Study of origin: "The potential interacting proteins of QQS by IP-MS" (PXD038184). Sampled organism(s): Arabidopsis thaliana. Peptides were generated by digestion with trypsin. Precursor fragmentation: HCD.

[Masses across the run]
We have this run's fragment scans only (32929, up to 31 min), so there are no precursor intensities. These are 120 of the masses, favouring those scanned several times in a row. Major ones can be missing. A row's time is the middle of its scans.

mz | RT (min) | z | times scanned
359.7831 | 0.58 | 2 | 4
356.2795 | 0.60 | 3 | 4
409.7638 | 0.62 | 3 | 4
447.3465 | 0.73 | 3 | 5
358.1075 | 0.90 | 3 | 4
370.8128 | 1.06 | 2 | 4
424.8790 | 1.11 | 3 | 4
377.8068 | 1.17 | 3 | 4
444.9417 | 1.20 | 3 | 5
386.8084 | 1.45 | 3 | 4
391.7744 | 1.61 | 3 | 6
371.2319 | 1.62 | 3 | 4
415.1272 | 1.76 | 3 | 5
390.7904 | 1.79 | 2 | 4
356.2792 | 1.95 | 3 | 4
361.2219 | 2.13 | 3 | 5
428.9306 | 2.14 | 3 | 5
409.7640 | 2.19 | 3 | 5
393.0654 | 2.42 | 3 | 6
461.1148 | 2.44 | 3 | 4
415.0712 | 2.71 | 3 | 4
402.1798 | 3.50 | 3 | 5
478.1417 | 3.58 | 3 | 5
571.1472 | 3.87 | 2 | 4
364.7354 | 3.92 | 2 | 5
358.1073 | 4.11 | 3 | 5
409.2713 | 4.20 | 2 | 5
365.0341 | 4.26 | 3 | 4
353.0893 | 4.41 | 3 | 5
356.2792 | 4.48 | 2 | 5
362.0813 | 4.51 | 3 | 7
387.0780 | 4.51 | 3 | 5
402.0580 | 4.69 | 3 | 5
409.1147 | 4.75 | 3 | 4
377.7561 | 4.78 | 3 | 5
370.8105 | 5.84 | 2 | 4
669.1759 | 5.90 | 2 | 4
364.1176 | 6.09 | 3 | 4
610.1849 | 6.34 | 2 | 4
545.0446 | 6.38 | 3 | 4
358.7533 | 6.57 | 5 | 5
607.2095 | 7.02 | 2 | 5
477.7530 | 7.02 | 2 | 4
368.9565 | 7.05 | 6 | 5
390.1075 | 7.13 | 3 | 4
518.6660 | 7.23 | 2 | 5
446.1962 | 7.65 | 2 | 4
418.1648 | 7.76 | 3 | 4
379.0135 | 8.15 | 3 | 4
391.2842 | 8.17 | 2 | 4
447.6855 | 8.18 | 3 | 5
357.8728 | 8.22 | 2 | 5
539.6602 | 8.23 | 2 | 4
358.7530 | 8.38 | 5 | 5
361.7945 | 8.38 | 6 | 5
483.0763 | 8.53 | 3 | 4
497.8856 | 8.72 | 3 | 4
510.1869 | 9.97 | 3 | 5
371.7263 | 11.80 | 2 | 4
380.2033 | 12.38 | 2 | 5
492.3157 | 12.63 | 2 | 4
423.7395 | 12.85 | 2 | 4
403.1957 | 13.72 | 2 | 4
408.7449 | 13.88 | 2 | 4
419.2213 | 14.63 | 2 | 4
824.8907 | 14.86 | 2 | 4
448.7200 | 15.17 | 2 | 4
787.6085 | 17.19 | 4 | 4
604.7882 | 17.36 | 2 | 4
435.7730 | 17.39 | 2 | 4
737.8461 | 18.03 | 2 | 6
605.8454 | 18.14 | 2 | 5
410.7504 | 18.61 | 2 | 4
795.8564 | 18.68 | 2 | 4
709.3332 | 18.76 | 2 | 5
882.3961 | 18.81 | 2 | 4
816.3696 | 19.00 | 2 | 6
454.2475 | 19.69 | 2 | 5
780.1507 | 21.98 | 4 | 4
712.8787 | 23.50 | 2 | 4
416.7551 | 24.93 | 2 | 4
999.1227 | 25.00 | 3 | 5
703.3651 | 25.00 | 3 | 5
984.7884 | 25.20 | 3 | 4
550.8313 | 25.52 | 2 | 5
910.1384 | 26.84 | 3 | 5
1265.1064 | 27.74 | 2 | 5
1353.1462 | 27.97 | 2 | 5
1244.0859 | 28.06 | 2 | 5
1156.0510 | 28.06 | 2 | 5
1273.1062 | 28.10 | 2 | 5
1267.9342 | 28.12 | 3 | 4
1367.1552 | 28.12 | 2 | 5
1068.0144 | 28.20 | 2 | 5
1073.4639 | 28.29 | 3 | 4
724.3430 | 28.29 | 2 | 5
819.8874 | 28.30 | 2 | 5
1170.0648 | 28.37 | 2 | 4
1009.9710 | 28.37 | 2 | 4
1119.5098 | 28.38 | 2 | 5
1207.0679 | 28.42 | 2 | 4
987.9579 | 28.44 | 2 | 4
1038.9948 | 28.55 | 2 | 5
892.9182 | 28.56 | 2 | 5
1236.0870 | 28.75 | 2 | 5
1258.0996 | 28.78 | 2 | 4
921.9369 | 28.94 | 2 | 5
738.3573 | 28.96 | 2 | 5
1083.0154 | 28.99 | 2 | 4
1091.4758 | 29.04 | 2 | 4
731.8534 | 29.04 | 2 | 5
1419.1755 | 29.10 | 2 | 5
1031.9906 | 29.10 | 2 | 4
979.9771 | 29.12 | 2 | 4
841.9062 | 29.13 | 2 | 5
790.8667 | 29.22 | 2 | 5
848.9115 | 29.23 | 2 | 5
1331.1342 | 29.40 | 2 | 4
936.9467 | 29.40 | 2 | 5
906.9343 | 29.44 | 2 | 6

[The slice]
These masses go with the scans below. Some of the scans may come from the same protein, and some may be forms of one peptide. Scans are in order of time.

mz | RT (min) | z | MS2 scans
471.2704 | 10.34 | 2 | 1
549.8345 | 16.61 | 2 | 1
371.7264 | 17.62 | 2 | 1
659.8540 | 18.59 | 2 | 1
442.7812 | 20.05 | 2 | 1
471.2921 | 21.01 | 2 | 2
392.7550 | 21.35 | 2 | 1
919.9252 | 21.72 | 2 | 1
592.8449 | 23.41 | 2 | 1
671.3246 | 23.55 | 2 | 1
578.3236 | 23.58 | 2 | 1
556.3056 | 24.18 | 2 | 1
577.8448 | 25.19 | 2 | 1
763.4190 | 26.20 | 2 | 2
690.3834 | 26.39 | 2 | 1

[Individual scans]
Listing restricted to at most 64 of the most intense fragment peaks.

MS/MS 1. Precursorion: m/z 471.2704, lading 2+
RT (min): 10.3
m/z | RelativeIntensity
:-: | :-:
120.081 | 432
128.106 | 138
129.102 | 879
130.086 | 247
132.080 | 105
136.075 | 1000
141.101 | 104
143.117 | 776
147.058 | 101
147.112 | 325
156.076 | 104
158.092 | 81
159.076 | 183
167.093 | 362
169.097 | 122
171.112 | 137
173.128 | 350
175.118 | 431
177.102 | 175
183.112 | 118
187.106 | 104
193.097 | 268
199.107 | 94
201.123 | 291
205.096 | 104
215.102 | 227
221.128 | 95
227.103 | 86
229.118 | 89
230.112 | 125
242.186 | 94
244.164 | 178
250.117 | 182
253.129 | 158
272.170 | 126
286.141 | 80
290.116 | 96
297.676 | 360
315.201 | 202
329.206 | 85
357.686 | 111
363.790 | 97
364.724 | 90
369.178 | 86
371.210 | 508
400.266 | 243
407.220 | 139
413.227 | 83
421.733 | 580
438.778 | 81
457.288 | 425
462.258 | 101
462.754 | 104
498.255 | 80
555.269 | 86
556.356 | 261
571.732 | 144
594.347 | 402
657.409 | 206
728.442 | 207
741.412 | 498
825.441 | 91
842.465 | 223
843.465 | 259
Candidates: {"VTFH(cam)RPK": "75%"}
Protein: Large ribosomal subunit protein uL23z (RPL23AA, Q8LD46) (or a close relative), if the peptide is right
Explained peaks: y1-H2O (129.102); y6++ (421.733); y5++ (371.210); y5 (741.412); Imm-F (120.081); y4 (594.347); y4++ (297.676); a2 (173.128); y1 (147.112); b2 (201.123); y1-NH3 (130.086); y3 (400.266); y6 (842.465); y2 (244.164); b2-H2O (183.112); prec-NH3++ (462.754); prec-H2O++ (462.258); y6-NH3 (825.441); internal FH(cam)R (498.255)

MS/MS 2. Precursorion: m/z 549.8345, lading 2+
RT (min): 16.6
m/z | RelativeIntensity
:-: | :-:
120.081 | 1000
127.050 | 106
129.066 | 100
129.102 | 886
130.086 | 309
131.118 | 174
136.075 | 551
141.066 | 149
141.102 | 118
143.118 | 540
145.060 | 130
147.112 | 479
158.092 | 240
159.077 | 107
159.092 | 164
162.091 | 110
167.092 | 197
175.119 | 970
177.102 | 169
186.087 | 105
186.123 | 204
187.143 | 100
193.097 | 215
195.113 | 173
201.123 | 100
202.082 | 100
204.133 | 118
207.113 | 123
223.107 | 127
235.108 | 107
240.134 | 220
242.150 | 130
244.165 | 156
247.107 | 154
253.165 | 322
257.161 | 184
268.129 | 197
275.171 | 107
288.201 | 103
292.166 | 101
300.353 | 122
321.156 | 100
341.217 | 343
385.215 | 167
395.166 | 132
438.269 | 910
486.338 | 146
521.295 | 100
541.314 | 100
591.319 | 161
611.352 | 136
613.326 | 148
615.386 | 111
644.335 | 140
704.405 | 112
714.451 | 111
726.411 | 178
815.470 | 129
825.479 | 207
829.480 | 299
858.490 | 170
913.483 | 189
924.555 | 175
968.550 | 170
Candidates: {"IRDVELVVR": "99%"}
Protein: Glycerol-3-phosphate 2-O-acyltransferase 6 (GPAT6, O80437)
Explained peaks: y1 (175.119); b2-NH3 (253.165); y7 (829.480); y1-NH3 (158.092); b7 (825.479); y2-NH3 (257.161); b6 (726.411); b8 (924.555); y8-NH3 (968.550); b3 (385.215); b5 (613.326); y4 (486.338); y5 (615.386); y6 (714.451); prec-NH3++ (541.314)

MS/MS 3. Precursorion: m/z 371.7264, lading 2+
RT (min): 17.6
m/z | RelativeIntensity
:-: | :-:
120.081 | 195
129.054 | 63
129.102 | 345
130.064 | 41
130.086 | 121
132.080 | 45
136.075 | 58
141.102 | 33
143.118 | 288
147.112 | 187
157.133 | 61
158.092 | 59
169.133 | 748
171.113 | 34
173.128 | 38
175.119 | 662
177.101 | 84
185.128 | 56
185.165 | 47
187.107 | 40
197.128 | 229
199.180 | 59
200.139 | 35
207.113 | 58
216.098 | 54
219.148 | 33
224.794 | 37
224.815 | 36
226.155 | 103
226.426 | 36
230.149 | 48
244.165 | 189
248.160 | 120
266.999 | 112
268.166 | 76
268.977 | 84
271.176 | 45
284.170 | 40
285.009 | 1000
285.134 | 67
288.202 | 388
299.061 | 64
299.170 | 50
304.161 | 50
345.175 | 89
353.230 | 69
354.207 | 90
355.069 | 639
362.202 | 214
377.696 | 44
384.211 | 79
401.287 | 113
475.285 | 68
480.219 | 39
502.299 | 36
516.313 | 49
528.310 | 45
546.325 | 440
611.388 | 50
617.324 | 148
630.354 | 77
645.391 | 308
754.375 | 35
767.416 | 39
Candidates: {"PVAINTK": "99%"}
Protein: Glycerol-3-phosphate 2-O-acyltransferase 6 (GPAT6, O80437)
Explained peaks: a2 (169.133); y5 (546.325); y1-H2O (129.102); y6 (645.391); b2 (197.128); y3 (362.202); y1 (147.112); y1-NH3 (130.086); y2 (248.160); y3-NH3 (345.175); b3 (268.166); y4 (475.285); internal AIN (299.170); y2-H2O (230.149); y5-H2O (528.310)

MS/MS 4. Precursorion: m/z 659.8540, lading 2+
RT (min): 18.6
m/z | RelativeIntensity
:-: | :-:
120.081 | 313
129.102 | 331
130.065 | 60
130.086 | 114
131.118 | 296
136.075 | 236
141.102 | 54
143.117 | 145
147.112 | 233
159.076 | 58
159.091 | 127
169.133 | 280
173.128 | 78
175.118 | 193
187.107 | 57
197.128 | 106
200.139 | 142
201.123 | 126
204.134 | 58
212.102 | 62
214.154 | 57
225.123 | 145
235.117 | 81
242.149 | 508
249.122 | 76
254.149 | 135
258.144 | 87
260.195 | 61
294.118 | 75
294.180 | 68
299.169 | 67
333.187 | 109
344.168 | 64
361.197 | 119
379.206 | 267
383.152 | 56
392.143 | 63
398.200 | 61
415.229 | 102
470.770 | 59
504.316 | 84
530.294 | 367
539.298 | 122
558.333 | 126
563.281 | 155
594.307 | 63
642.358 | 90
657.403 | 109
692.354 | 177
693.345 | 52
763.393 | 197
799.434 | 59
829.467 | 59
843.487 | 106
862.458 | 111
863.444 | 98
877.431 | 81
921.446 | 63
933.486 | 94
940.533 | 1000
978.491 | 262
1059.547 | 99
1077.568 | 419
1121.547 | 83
Candidates: {"IQVTNSIC(pam)IEK": "75%"}
Protein: T10O22.4 (Q9LM39), if the peptide is right
Explained peaks: b2 (242.149); y9 (1077.568); y1-H2O (129.102); y8 (978.491); y1 (147.112); y6 (763.393); y4 (563.281); b2-NH3 (225.123); y1-NH3 (130.086); y9-H2O (1059.547); y2-H2O (258.144); y7 (877.431); y10-H2O++ (594.307); a2 (214.154)

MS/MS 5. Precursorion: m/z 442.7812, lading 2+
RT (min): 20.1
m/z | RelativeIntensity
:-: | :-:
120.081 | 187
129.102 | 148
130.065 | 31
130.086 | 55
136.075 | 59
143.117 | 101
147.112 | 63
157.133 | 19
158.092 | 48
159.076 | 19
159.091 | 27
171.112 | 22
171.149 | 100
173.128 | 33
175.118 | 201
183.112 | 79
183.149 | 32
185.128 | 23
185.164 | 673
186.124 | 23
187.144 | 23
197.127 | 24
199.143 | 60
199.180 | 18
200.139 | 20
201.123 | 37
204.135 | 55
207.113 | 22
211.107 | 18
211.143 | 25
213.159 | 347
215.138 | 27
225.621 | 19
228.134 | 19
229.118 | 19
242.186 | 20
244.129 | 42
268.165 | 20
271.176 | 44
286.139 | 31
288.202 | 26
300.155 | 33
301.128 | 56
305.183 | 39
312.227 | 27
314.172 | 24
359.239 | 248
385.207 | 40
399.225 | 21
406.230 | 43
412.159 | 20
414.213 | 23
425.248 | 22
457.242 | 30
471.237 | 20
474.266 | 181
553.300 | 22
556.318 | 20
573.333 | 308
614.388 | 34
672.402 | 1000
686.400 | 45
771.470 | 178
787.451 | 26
Candidates: {"IVVVDAIR": "99%"}
Protein: Coatomer subunit gamma (At4g34450, Q0WW26)
Explained peaks: y6 (672.402); a2 (185.164); b2 (213.159); y5 (573.333); y3 (359.239); y1 (175.118); y4 (474.266); y7 (771.470); internal VV-CO (171.149); internal VV (199.143); y1-NH3 (158.092); y2-NH3 (271.176); internal VVDA (385.207); internal DAI (300.155); internal VDA (286.139); y4-NH3 (457.242); b3 (312.227); y2 (288.202); internal VVD (314.172); internal AI (185.128); internal VDAI (399.225); internal AI-CO (157.133)

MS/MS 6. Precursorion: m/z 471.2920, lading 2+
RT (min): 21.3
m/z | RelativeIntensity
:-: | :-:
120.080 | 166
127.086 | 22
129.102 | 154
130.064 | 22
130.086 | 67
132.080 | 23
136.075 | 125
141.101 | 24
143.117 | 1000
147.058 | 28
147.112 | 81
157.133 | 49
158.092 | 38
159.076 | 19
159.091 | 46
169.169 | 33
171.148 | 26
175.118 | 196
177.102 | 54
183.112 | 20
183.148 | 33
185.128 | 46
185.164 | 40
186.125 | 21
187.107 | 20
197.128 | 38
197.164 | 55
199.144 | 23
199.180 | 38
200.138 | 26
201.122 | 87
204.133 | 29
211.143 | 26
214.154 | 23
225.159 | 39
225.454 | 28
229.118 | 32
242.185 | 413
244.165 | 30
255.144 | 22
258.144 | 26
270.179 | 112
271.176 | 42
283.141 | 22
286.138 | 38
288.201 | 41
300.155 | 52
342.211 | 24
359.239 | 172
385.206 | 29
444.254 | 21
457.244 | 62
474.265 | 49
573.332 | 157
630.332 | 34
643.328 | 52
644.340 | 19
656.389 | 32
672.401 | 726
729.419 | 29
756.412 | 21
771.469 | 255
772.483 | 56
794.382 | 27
Compared with scan 5, this peptide measures about 57.02 Da heavier. Recurring here: that scan's y1, y2, y3, y4, y5, y6 and y7. Moved by the same mass: that scan's b2 to 270.179.
Candidates: {"(cam)-IVVVDAIR": "90%"}
Protein: Coatomer subunit gamma (At4g34450, Q0WW26)
Explained peaks: a1 (143.117); y6 (672.401); a2 (242.185); y7 (771.469); y1 (175.118); y3 (359.239); y5 (573.332); b2 (270.179); internal DAI (300.155); internal AI-CO (157.133); y4 (474.265); internal AI (185.128); y2-NH3 (271.176); y2 (288.201); internal VDA (286.138); y1-NH3 (158.092); internal VVDA (385.206); internal VV-CO (171.148); y3-NH3 (342.211); internal VV (199.144)

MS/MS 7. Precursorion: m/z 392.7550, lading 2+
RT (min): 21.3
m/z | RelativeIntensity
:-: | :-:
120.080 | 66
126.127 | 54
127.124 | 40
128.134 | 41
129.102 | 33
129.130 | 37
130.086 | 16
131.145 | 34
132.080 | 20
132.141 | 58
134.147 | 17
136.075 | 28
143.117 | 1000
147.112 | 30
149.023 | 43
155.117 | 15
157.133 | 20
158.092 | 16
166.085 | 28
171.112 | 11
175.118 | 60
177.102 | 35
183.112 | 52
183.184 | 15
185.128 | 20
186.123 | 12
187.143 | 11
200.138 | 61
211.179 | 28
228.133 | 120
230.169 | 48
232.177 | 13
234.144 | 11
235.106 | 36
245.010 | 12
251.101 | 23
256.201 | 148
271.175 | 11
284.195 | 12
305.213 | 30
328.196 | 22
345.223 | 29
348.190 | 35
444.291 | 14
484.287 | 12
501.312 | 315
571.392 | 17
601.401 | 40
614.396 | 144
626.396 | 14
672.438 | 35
Candidates: {"(cam)-LLGVGLR": "90%"}
Protein: Fatty-acid-binding protein 1 (FAP1, Q9M1X2)
Explained peaks: a1 (143.117); y5 (501.312); a2 (256.201); y6 (614.396); y1 (175.118); y3 (345.223); y3-NH3 (328.196); y1-NH3 (158.092); y4 (444.291); b2 (284.195); y5-NH3 (484.287); y2-NH3 (271.175); b1 (171.112)

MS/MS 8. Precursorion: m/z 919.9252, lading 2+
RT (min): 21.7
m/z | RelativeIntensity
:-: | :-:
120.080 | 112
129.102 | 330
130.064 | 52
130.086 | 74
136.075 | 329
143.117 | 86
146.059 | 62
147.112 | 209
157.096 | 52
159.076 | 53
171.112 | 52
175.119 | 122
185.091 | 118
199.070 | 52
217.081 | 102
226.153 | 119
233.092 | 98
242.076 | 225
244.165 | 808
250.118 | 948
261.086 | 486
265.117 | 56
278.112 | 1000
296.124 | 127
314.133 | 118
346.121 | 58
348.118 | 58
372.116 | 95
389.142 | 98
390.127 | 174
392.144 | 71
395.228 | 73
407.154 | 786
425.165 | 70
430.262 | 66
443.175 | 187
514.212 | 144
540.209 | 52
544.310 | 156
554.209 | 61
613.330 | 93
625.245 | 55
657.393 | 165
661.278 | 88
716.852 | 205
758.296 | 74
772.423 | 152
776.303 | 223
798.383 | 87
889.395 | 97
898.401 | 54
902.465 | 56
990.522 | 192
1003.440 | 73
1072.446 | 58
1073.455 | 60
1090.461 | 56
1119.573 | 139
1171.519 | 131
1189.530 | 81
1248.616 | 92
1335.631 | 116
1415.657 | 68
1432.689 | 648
Candidates: {"NYEPSEEAFDINSVPK": "99%"}
Protein: Coatomer subunit gamma (At4g34450, Q0WW26)
Explained peaks: b2 (278.112); a2 (250.118); y2 (244.165); b3 (407.154); y13 (1432.689); b2-NH3 (261.086); y1-H2O (129.102); Imm-Y (136.075); y1 (147.112); y13++ (716.852); y9 (990.522); internal EPSE (443.175); b3-NH3 (390.127); y6 (657.393); y5 (544.310); y7 (772.423); internal PSEEA (514.212); y10 (1119.573); internal EPS-H2O (296.124); y2-H2O (226.153); internal PS (185.091); internal EPS (314.133); y12 (1335.631); Imm-F (120.080); internal SE (217.081); b3-H2O (389.142); y11 (1248.616); internal PSEEAF (661.278); y1-NH3 (130.086); y13-NH3 (1415.657); y4 (430.262); internal SEE (346.121); y8-NH3 (902.465); internal PS-CO (157.096); internal SE-H2O (199.070)

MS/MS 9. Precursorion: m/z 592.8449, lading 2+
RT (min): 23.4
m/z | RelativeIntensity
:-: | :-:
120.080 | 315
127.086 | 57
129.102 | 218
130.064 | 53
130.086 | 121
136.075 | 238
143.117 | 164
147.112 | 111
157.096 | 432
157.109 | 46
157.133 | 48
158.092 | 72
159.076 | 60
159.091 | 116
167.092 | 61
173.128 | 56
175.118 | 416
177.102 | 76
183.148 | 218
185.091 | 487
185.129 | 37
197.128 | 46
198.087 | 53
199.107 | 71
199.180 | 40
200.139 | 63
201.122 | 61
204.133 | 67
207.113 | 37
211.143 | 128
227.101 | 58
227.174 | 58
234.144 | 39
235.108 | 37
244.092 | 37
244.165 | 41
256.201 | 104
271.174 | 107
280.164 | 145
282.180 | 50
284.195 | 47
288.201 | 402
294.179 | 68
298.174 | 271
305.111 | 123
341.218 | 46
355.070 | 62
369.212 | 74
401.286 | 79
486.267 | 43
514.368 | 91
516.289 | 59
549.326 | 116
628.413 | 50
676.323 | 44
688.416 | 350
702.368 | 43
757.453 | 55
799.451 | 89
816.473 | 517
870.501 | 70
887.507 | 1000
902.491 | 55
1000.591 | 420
Candidates: {"SPLAQC(pam)LLIR": "90%"}
Protein: Coatomer subunit gamma (At4g34450, Q0WW26)
Explained peaks: y7 (887.507); y6 (816.473); b2 (185.091); a2 (157.096); y8 (1000.591); y1 (175.118); y2 (288.201); y5 (688.416); b3 (298.174); internal PL-CO (183.148); b3-H2O (280.164); internal PL (211.143); y9++ (549.326); y2-NH3 (271.174); y4 (514.368); y6-NH3 (799.451); y3 (401.286); b4 (369.212); y1-NH3 (158.092); internal LL (227.174); internal PLA (282.180); internal LA-CO (157.133); a4 (341.218); y1-H2O (157.109); internal LL-CO (199.180); internal LA (185.129)

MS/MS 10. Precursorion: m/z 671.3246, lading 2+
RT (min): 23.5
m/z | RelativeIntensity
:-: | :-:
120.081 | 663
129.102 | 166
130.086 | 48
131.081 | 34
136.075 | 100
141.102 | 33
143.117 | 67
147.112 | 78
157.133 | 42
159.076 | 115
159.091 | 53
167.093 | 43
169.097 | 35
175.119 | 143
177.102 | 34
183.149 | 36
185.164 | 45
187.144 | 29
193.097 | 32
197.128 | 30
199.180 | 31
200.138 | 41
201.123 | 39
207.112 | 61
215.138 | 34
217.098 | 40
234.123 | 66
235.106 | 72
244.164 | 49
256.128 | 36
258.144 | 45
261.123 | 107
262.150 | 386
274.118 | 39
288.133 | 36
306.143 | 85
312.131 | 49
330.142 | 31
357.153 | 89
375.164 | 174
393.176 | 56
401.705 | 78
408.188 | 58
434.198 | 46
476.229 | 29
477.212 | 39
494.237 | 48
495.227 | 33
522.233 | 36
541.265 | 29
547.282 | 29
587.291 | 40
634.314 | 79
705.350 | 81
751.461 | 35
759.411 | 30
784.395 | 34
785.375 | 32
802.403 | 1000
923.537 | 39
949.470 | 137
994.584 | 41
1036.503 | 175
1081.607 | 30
Candidates: {"TGFSFPASIGDSR": "99%"}
Protein: Fatty-acid-binding protein 1 (FAP1, Q9M1X2)
Explained peaks: y8 (802.403); Imm-F (120.081); y2 (262.150); y10 (1036.503); b4-H2O (375.164); y1 (175.119); y9 (949.470); b2 (159.076); b3 (306.143); y7 (705.350); y6 (634.314); y8++ (401.705); internal FS (235.106); internal FS-CO (207.112); b4 (393.176); y4 (434.198); internal SIG (258.144); internal FS-H2O (217.098); internal SI (201.123); b5-H2O (522.233); internal PAS (256.128); b3-H2O (288.133); internal PA (169.097); y8-H2O (784.395); a2 (131.081); internal PA-CO (141.102); y8-NH3 (785.375); y5 (547.282)

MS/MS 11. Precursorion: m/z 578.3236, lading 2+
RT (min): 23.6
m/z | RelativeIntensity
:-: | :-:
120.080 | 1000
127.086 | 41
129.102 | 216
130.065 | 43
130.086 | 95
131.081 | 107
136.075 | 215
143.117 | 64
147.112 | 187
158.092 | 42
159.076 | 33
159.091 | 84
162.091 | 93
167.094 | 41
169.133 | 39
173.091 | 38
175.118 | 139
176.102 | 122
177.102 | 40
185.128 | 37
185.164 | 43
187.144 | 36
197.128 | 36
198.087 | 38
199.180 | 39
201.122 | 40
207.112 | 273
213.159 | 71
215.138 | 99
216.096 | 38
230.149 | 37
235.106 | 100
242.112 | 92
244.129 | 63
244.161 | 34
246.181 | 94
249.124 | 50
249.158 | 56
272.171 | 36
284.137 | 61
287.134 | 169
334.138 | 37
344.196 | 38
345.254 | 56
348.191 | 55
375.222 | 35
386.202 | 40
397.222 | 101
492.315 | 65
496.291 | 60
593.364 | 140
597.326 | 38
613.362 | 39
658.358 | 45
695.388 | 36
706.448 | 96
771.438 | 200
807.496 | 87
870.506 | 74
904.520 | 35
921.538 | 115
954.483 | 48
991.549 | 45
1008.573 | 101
Candidates: {"FSNTLTFVVK": "99%"}
Protein: Coatomer subunit gamma (At4g34450, Q0WW26)
Explained peaks: Imm-F (120.080); a2 (207.112); y1-H2O (129.102); y1 (147.112); y5 (593.364); y8 (921.538); y9 (1008.573); b2 (235.106); internal TL (215.138); y6 (706.448); y1-NH3 (130.086); y2 (246.181); y7 (807.496); y4 (492.315); y3 (345.254); internal TFV (348.191); internal TF (249.124); y9-NH3 (991.549); internal NT-H2O (198.087); internal NT (216.096); internal TL-H2O (197.128); internal TL-CO (187.144); y8-NH3 (904.520)

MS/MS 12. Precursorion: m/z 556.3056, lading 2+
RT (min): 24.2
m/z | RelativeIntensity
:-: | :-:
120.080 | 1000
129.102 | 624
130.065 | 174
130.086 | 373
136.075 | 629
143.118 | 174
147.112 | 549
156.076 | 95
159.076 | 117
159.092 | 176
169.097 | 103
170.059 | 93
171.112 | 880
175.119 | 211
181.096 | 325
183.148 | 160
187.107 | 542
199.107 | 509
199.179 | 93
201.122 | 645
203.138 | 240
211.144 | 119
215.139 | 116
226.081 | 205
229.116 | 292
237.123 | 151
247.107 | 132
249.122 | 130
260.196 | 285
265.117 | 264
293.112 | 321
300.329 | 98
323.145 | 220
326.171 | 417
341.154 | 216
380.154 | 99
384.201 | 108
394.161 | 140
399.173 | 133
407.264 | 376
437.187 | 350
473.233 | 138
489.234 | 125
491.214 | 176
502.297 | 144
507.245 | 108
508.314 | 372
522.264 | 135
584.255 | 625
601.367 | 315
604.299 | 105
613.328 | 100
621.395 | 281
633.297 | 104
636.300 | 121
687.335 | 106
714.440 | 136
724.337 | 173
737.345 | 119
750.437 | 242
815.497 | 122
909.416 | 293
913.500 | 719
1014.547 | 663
Candidates: {"PTYEITFLK": "99%"}
Protein: Glycerol-3-phosphate 2-O-acyltransferase 6 (GPAT6, O80437)
Explained peaks: Imm-F (120.080); a2 (171.112); y7 (913.500); y8 (1014.547); Imm-Y (136.075); y1-H2O (129.102); y1 (147.112); b2 (199.107); y3 (407.264); y1-NH3 (130.086); y4 (508.314); b2-H2O (181.096); internal YE (293.112); y2 (260.196); y5 (621.395); internal TY (265.117); y6 (750.437); b4 (491.214); internal TY-CO (237.123); internal TYE (394.161); internal TY-H2O (247.107); internal TF (249.122); internal IT (215.139); internal TYEI (507.245); b6-H2O (687.335); b5 (604.299)

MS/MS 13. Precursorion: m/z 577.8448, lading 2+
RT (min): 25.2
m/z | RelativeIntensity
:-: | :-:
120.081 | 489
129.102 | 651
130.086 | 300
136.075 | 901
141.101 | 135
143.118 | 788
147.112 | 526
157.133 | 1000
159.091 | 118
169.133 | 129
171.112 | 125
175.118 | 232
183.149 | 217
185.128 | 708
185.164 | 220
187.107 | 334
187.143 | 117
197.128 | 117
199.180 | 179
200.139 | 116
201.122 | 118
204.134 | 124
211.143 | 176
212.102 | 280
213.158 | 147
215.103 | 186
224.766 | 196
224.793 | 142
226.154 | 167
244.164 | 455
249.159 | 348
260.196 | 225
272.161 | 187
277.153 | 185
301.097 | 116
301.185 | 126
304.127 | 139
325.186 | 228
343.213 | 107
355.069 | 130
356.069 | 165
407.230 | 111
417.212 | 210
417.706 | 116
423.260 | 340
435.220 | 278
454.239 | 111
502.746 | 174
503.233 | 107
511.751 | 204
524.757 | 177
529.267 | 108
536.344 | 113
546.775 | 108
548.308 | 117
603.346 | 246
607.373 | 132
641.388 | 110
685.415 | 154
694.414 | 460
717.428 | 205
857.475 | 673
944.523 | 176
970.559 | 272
Candidates: {"ALIYSAIYLK": "99%"}
Protein: Phosphoglucan, water dikinase, chloroplastic (GWD3, Q6ZY51)
Explained peaks: a2 (157.133); Imm-Y (136.075); b2 (185.128); y7 (857.475); y1-H2O (129.102); y1 (147.112); y6 (694.414); y3 (423.260); y1-NH3 (130.086); internal IYSA (435.220); y8 (970.559); y2 (260.196); internal SAI (272.161); b5 (548.308); y4 (536.344)

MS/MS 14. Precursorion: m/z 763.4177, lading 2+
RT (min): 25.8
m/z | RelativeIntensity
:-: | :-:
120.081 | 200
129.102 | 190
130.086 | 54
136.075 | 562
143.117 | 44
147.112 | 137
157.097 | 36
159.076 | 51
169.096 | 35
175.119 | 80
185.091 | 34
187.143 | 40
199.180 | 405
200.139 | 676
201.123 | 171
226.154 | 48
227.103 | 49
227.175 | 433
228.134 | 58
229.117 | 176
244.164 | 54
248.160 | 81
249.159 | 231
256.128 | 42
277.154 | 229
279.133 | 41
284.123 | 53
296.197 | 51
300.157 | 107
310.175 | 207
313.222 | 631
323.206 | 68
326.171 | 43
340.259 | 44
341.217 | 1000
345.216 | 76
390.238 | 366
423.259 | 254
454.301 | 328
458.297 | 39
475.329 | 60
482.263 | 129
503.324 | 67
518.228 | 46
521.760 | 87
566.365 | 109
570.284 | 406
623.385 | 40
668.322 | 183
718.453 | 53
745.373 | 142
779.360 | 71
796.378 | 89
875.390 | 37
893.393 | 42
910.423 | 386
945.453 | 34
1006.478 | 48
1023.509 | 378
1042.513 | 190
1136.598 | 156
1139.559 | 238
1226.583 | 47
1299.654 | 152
Candidates: {"LLYLLNQGESFTK": "99%"}
Protein: Coatomer subunit gamma (At4g34450, Q0WW26)
Explained peaks: internal LLN (341.217); Imm-Y (136.075); b2 (227.175); a2 (199.180); y8 (910.423); y9 (1023.509); b3 (390.238); Imm-F (120.081); y1-H2O (129.102); y6 (668.322); y10 (1136.598); y11 (1299.654); y1 (147.112); y4 (482.263); y7 (796.378); y2 (248.160); y7-NH3 (779.360); b4 (503.324); a4 (475.329); y1-NH3 (130.086); y9-NH3 (1006.478); y8-NH3 (893.393)

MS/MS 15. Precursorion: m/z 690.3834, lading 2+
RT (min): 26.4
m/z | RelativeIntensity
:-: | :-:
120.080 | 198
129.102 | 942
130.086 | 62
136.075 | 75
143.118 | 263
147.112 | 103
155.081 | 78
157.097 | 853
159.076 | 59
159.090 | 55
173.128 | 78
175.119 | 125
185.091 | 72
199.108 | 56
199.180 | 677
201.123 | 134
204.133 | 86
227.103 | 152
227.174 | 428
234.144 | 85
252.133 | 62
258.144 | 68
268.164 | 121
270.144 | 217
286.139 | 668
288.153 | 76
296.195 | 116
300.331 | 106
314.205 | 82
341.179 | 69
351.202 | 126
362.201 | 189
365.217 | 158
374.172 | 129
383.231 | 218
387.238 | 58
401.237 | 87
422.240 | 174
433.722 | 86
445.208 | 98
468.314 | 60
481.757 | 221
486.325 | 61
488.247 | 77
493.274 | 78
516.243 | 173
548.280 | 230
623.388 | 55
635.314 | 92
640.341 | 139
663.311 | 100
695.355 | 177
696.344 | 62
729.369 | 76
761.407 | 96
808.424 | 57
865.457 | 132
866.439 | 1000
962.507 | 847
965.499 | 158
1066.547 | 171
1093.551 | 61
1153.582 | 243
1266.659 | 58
Candidates: {"LLSSIPEFAAFGK": "99%"}
Protein: Coatomer subunit gamma (At4g34450, Q0WW26)
Explained peaks: y8 (866.439); y1-H2O (129.102); a2 (199.180); b2 (227.174); y11 (1153.582); b4-H2O (383.231); internal LSS-H2O (270.144); Imm-F (120.080); y4 (422.240); internal PEFAA (516.243); y10 (1066.547); internal PE (227.103); y6 (640.341); internal LS (201.123); y3 (351.202); b3-H2O (296.195); y1 (147.112); internal PEFAAF (663.311); internal PEFA (445.208); b4 (401.237); y2 (204.133); y8++ (433.722); b3 (314.205); y5 (493.274); internal LS-CO (173.128); internal LSS (288.153); y1-NH3 (130.086); y12 (1266.659); internal PE-CO (199.108)

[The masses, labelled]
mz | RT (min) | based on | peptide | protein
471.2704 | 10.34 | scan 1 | VTFH(cam)RPK (uncertain) | RPL23AA (or a close relative), if the peptide is right
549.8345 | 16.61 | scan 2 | IRDVELVVR | GPAT6
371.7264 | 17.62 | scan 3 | PVAINTK | GPAT6
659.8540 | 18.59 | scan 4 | IQVTNSIC(pam)IEK (uncertain) | T10O22.4 (Q9LM39), if the peptide is right
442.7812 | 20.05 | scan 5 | IVVVDAIR | At4g34450
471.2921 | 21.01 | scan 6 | (cam)-IVVVDAIR | At4g34450
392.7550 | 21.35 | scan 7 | (cam)-LLGVGLR | FAP1
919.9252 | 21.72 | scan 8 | NYEPSEEAFDINSVPK | At4g34450
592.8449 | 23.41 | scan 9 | SPLAQC(pam)LLIR | At4g34450
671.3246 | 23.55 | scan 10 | TGFSFPASIGDSR | FAP1
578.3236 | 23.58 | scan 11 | FSNTLTFVVK | At4g34450
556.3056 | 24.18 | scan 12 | PTYEITFLK | GPAT6
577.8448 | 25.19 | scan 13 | ALIYSAIYLK | GWD3
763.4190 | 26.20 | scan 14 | LLYLLNQGESFTK | At4g34450
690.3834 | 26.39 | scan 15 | LLSSIPEFAAFGK | At4g34450

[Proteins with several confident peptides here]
- Scans 2, 3 and 12: 3 peptides of Glycerol-3-phosphate 2-O-acyltransferase 6 (GPAT6, O80437). These scans cover residues 93-101, 402-408 and 434-442 of its 501 residues.
- Scans 5, 6, 8, 9, 11, 14 and 15: 6 peptides of Coatomer subunit gamma (At4g34450, Q0WW26). These scans cover residues 53-65, 227-236, 382-389, 573-588, 625-637 and 732-741 of its 886 residues.
- Scans 7 and 10: 2 peptides of Fatty-acid-binding protein 1 (FAP1, Q9M1X2). These scans cover residues 83-95 and 97-103 of its 279 residues.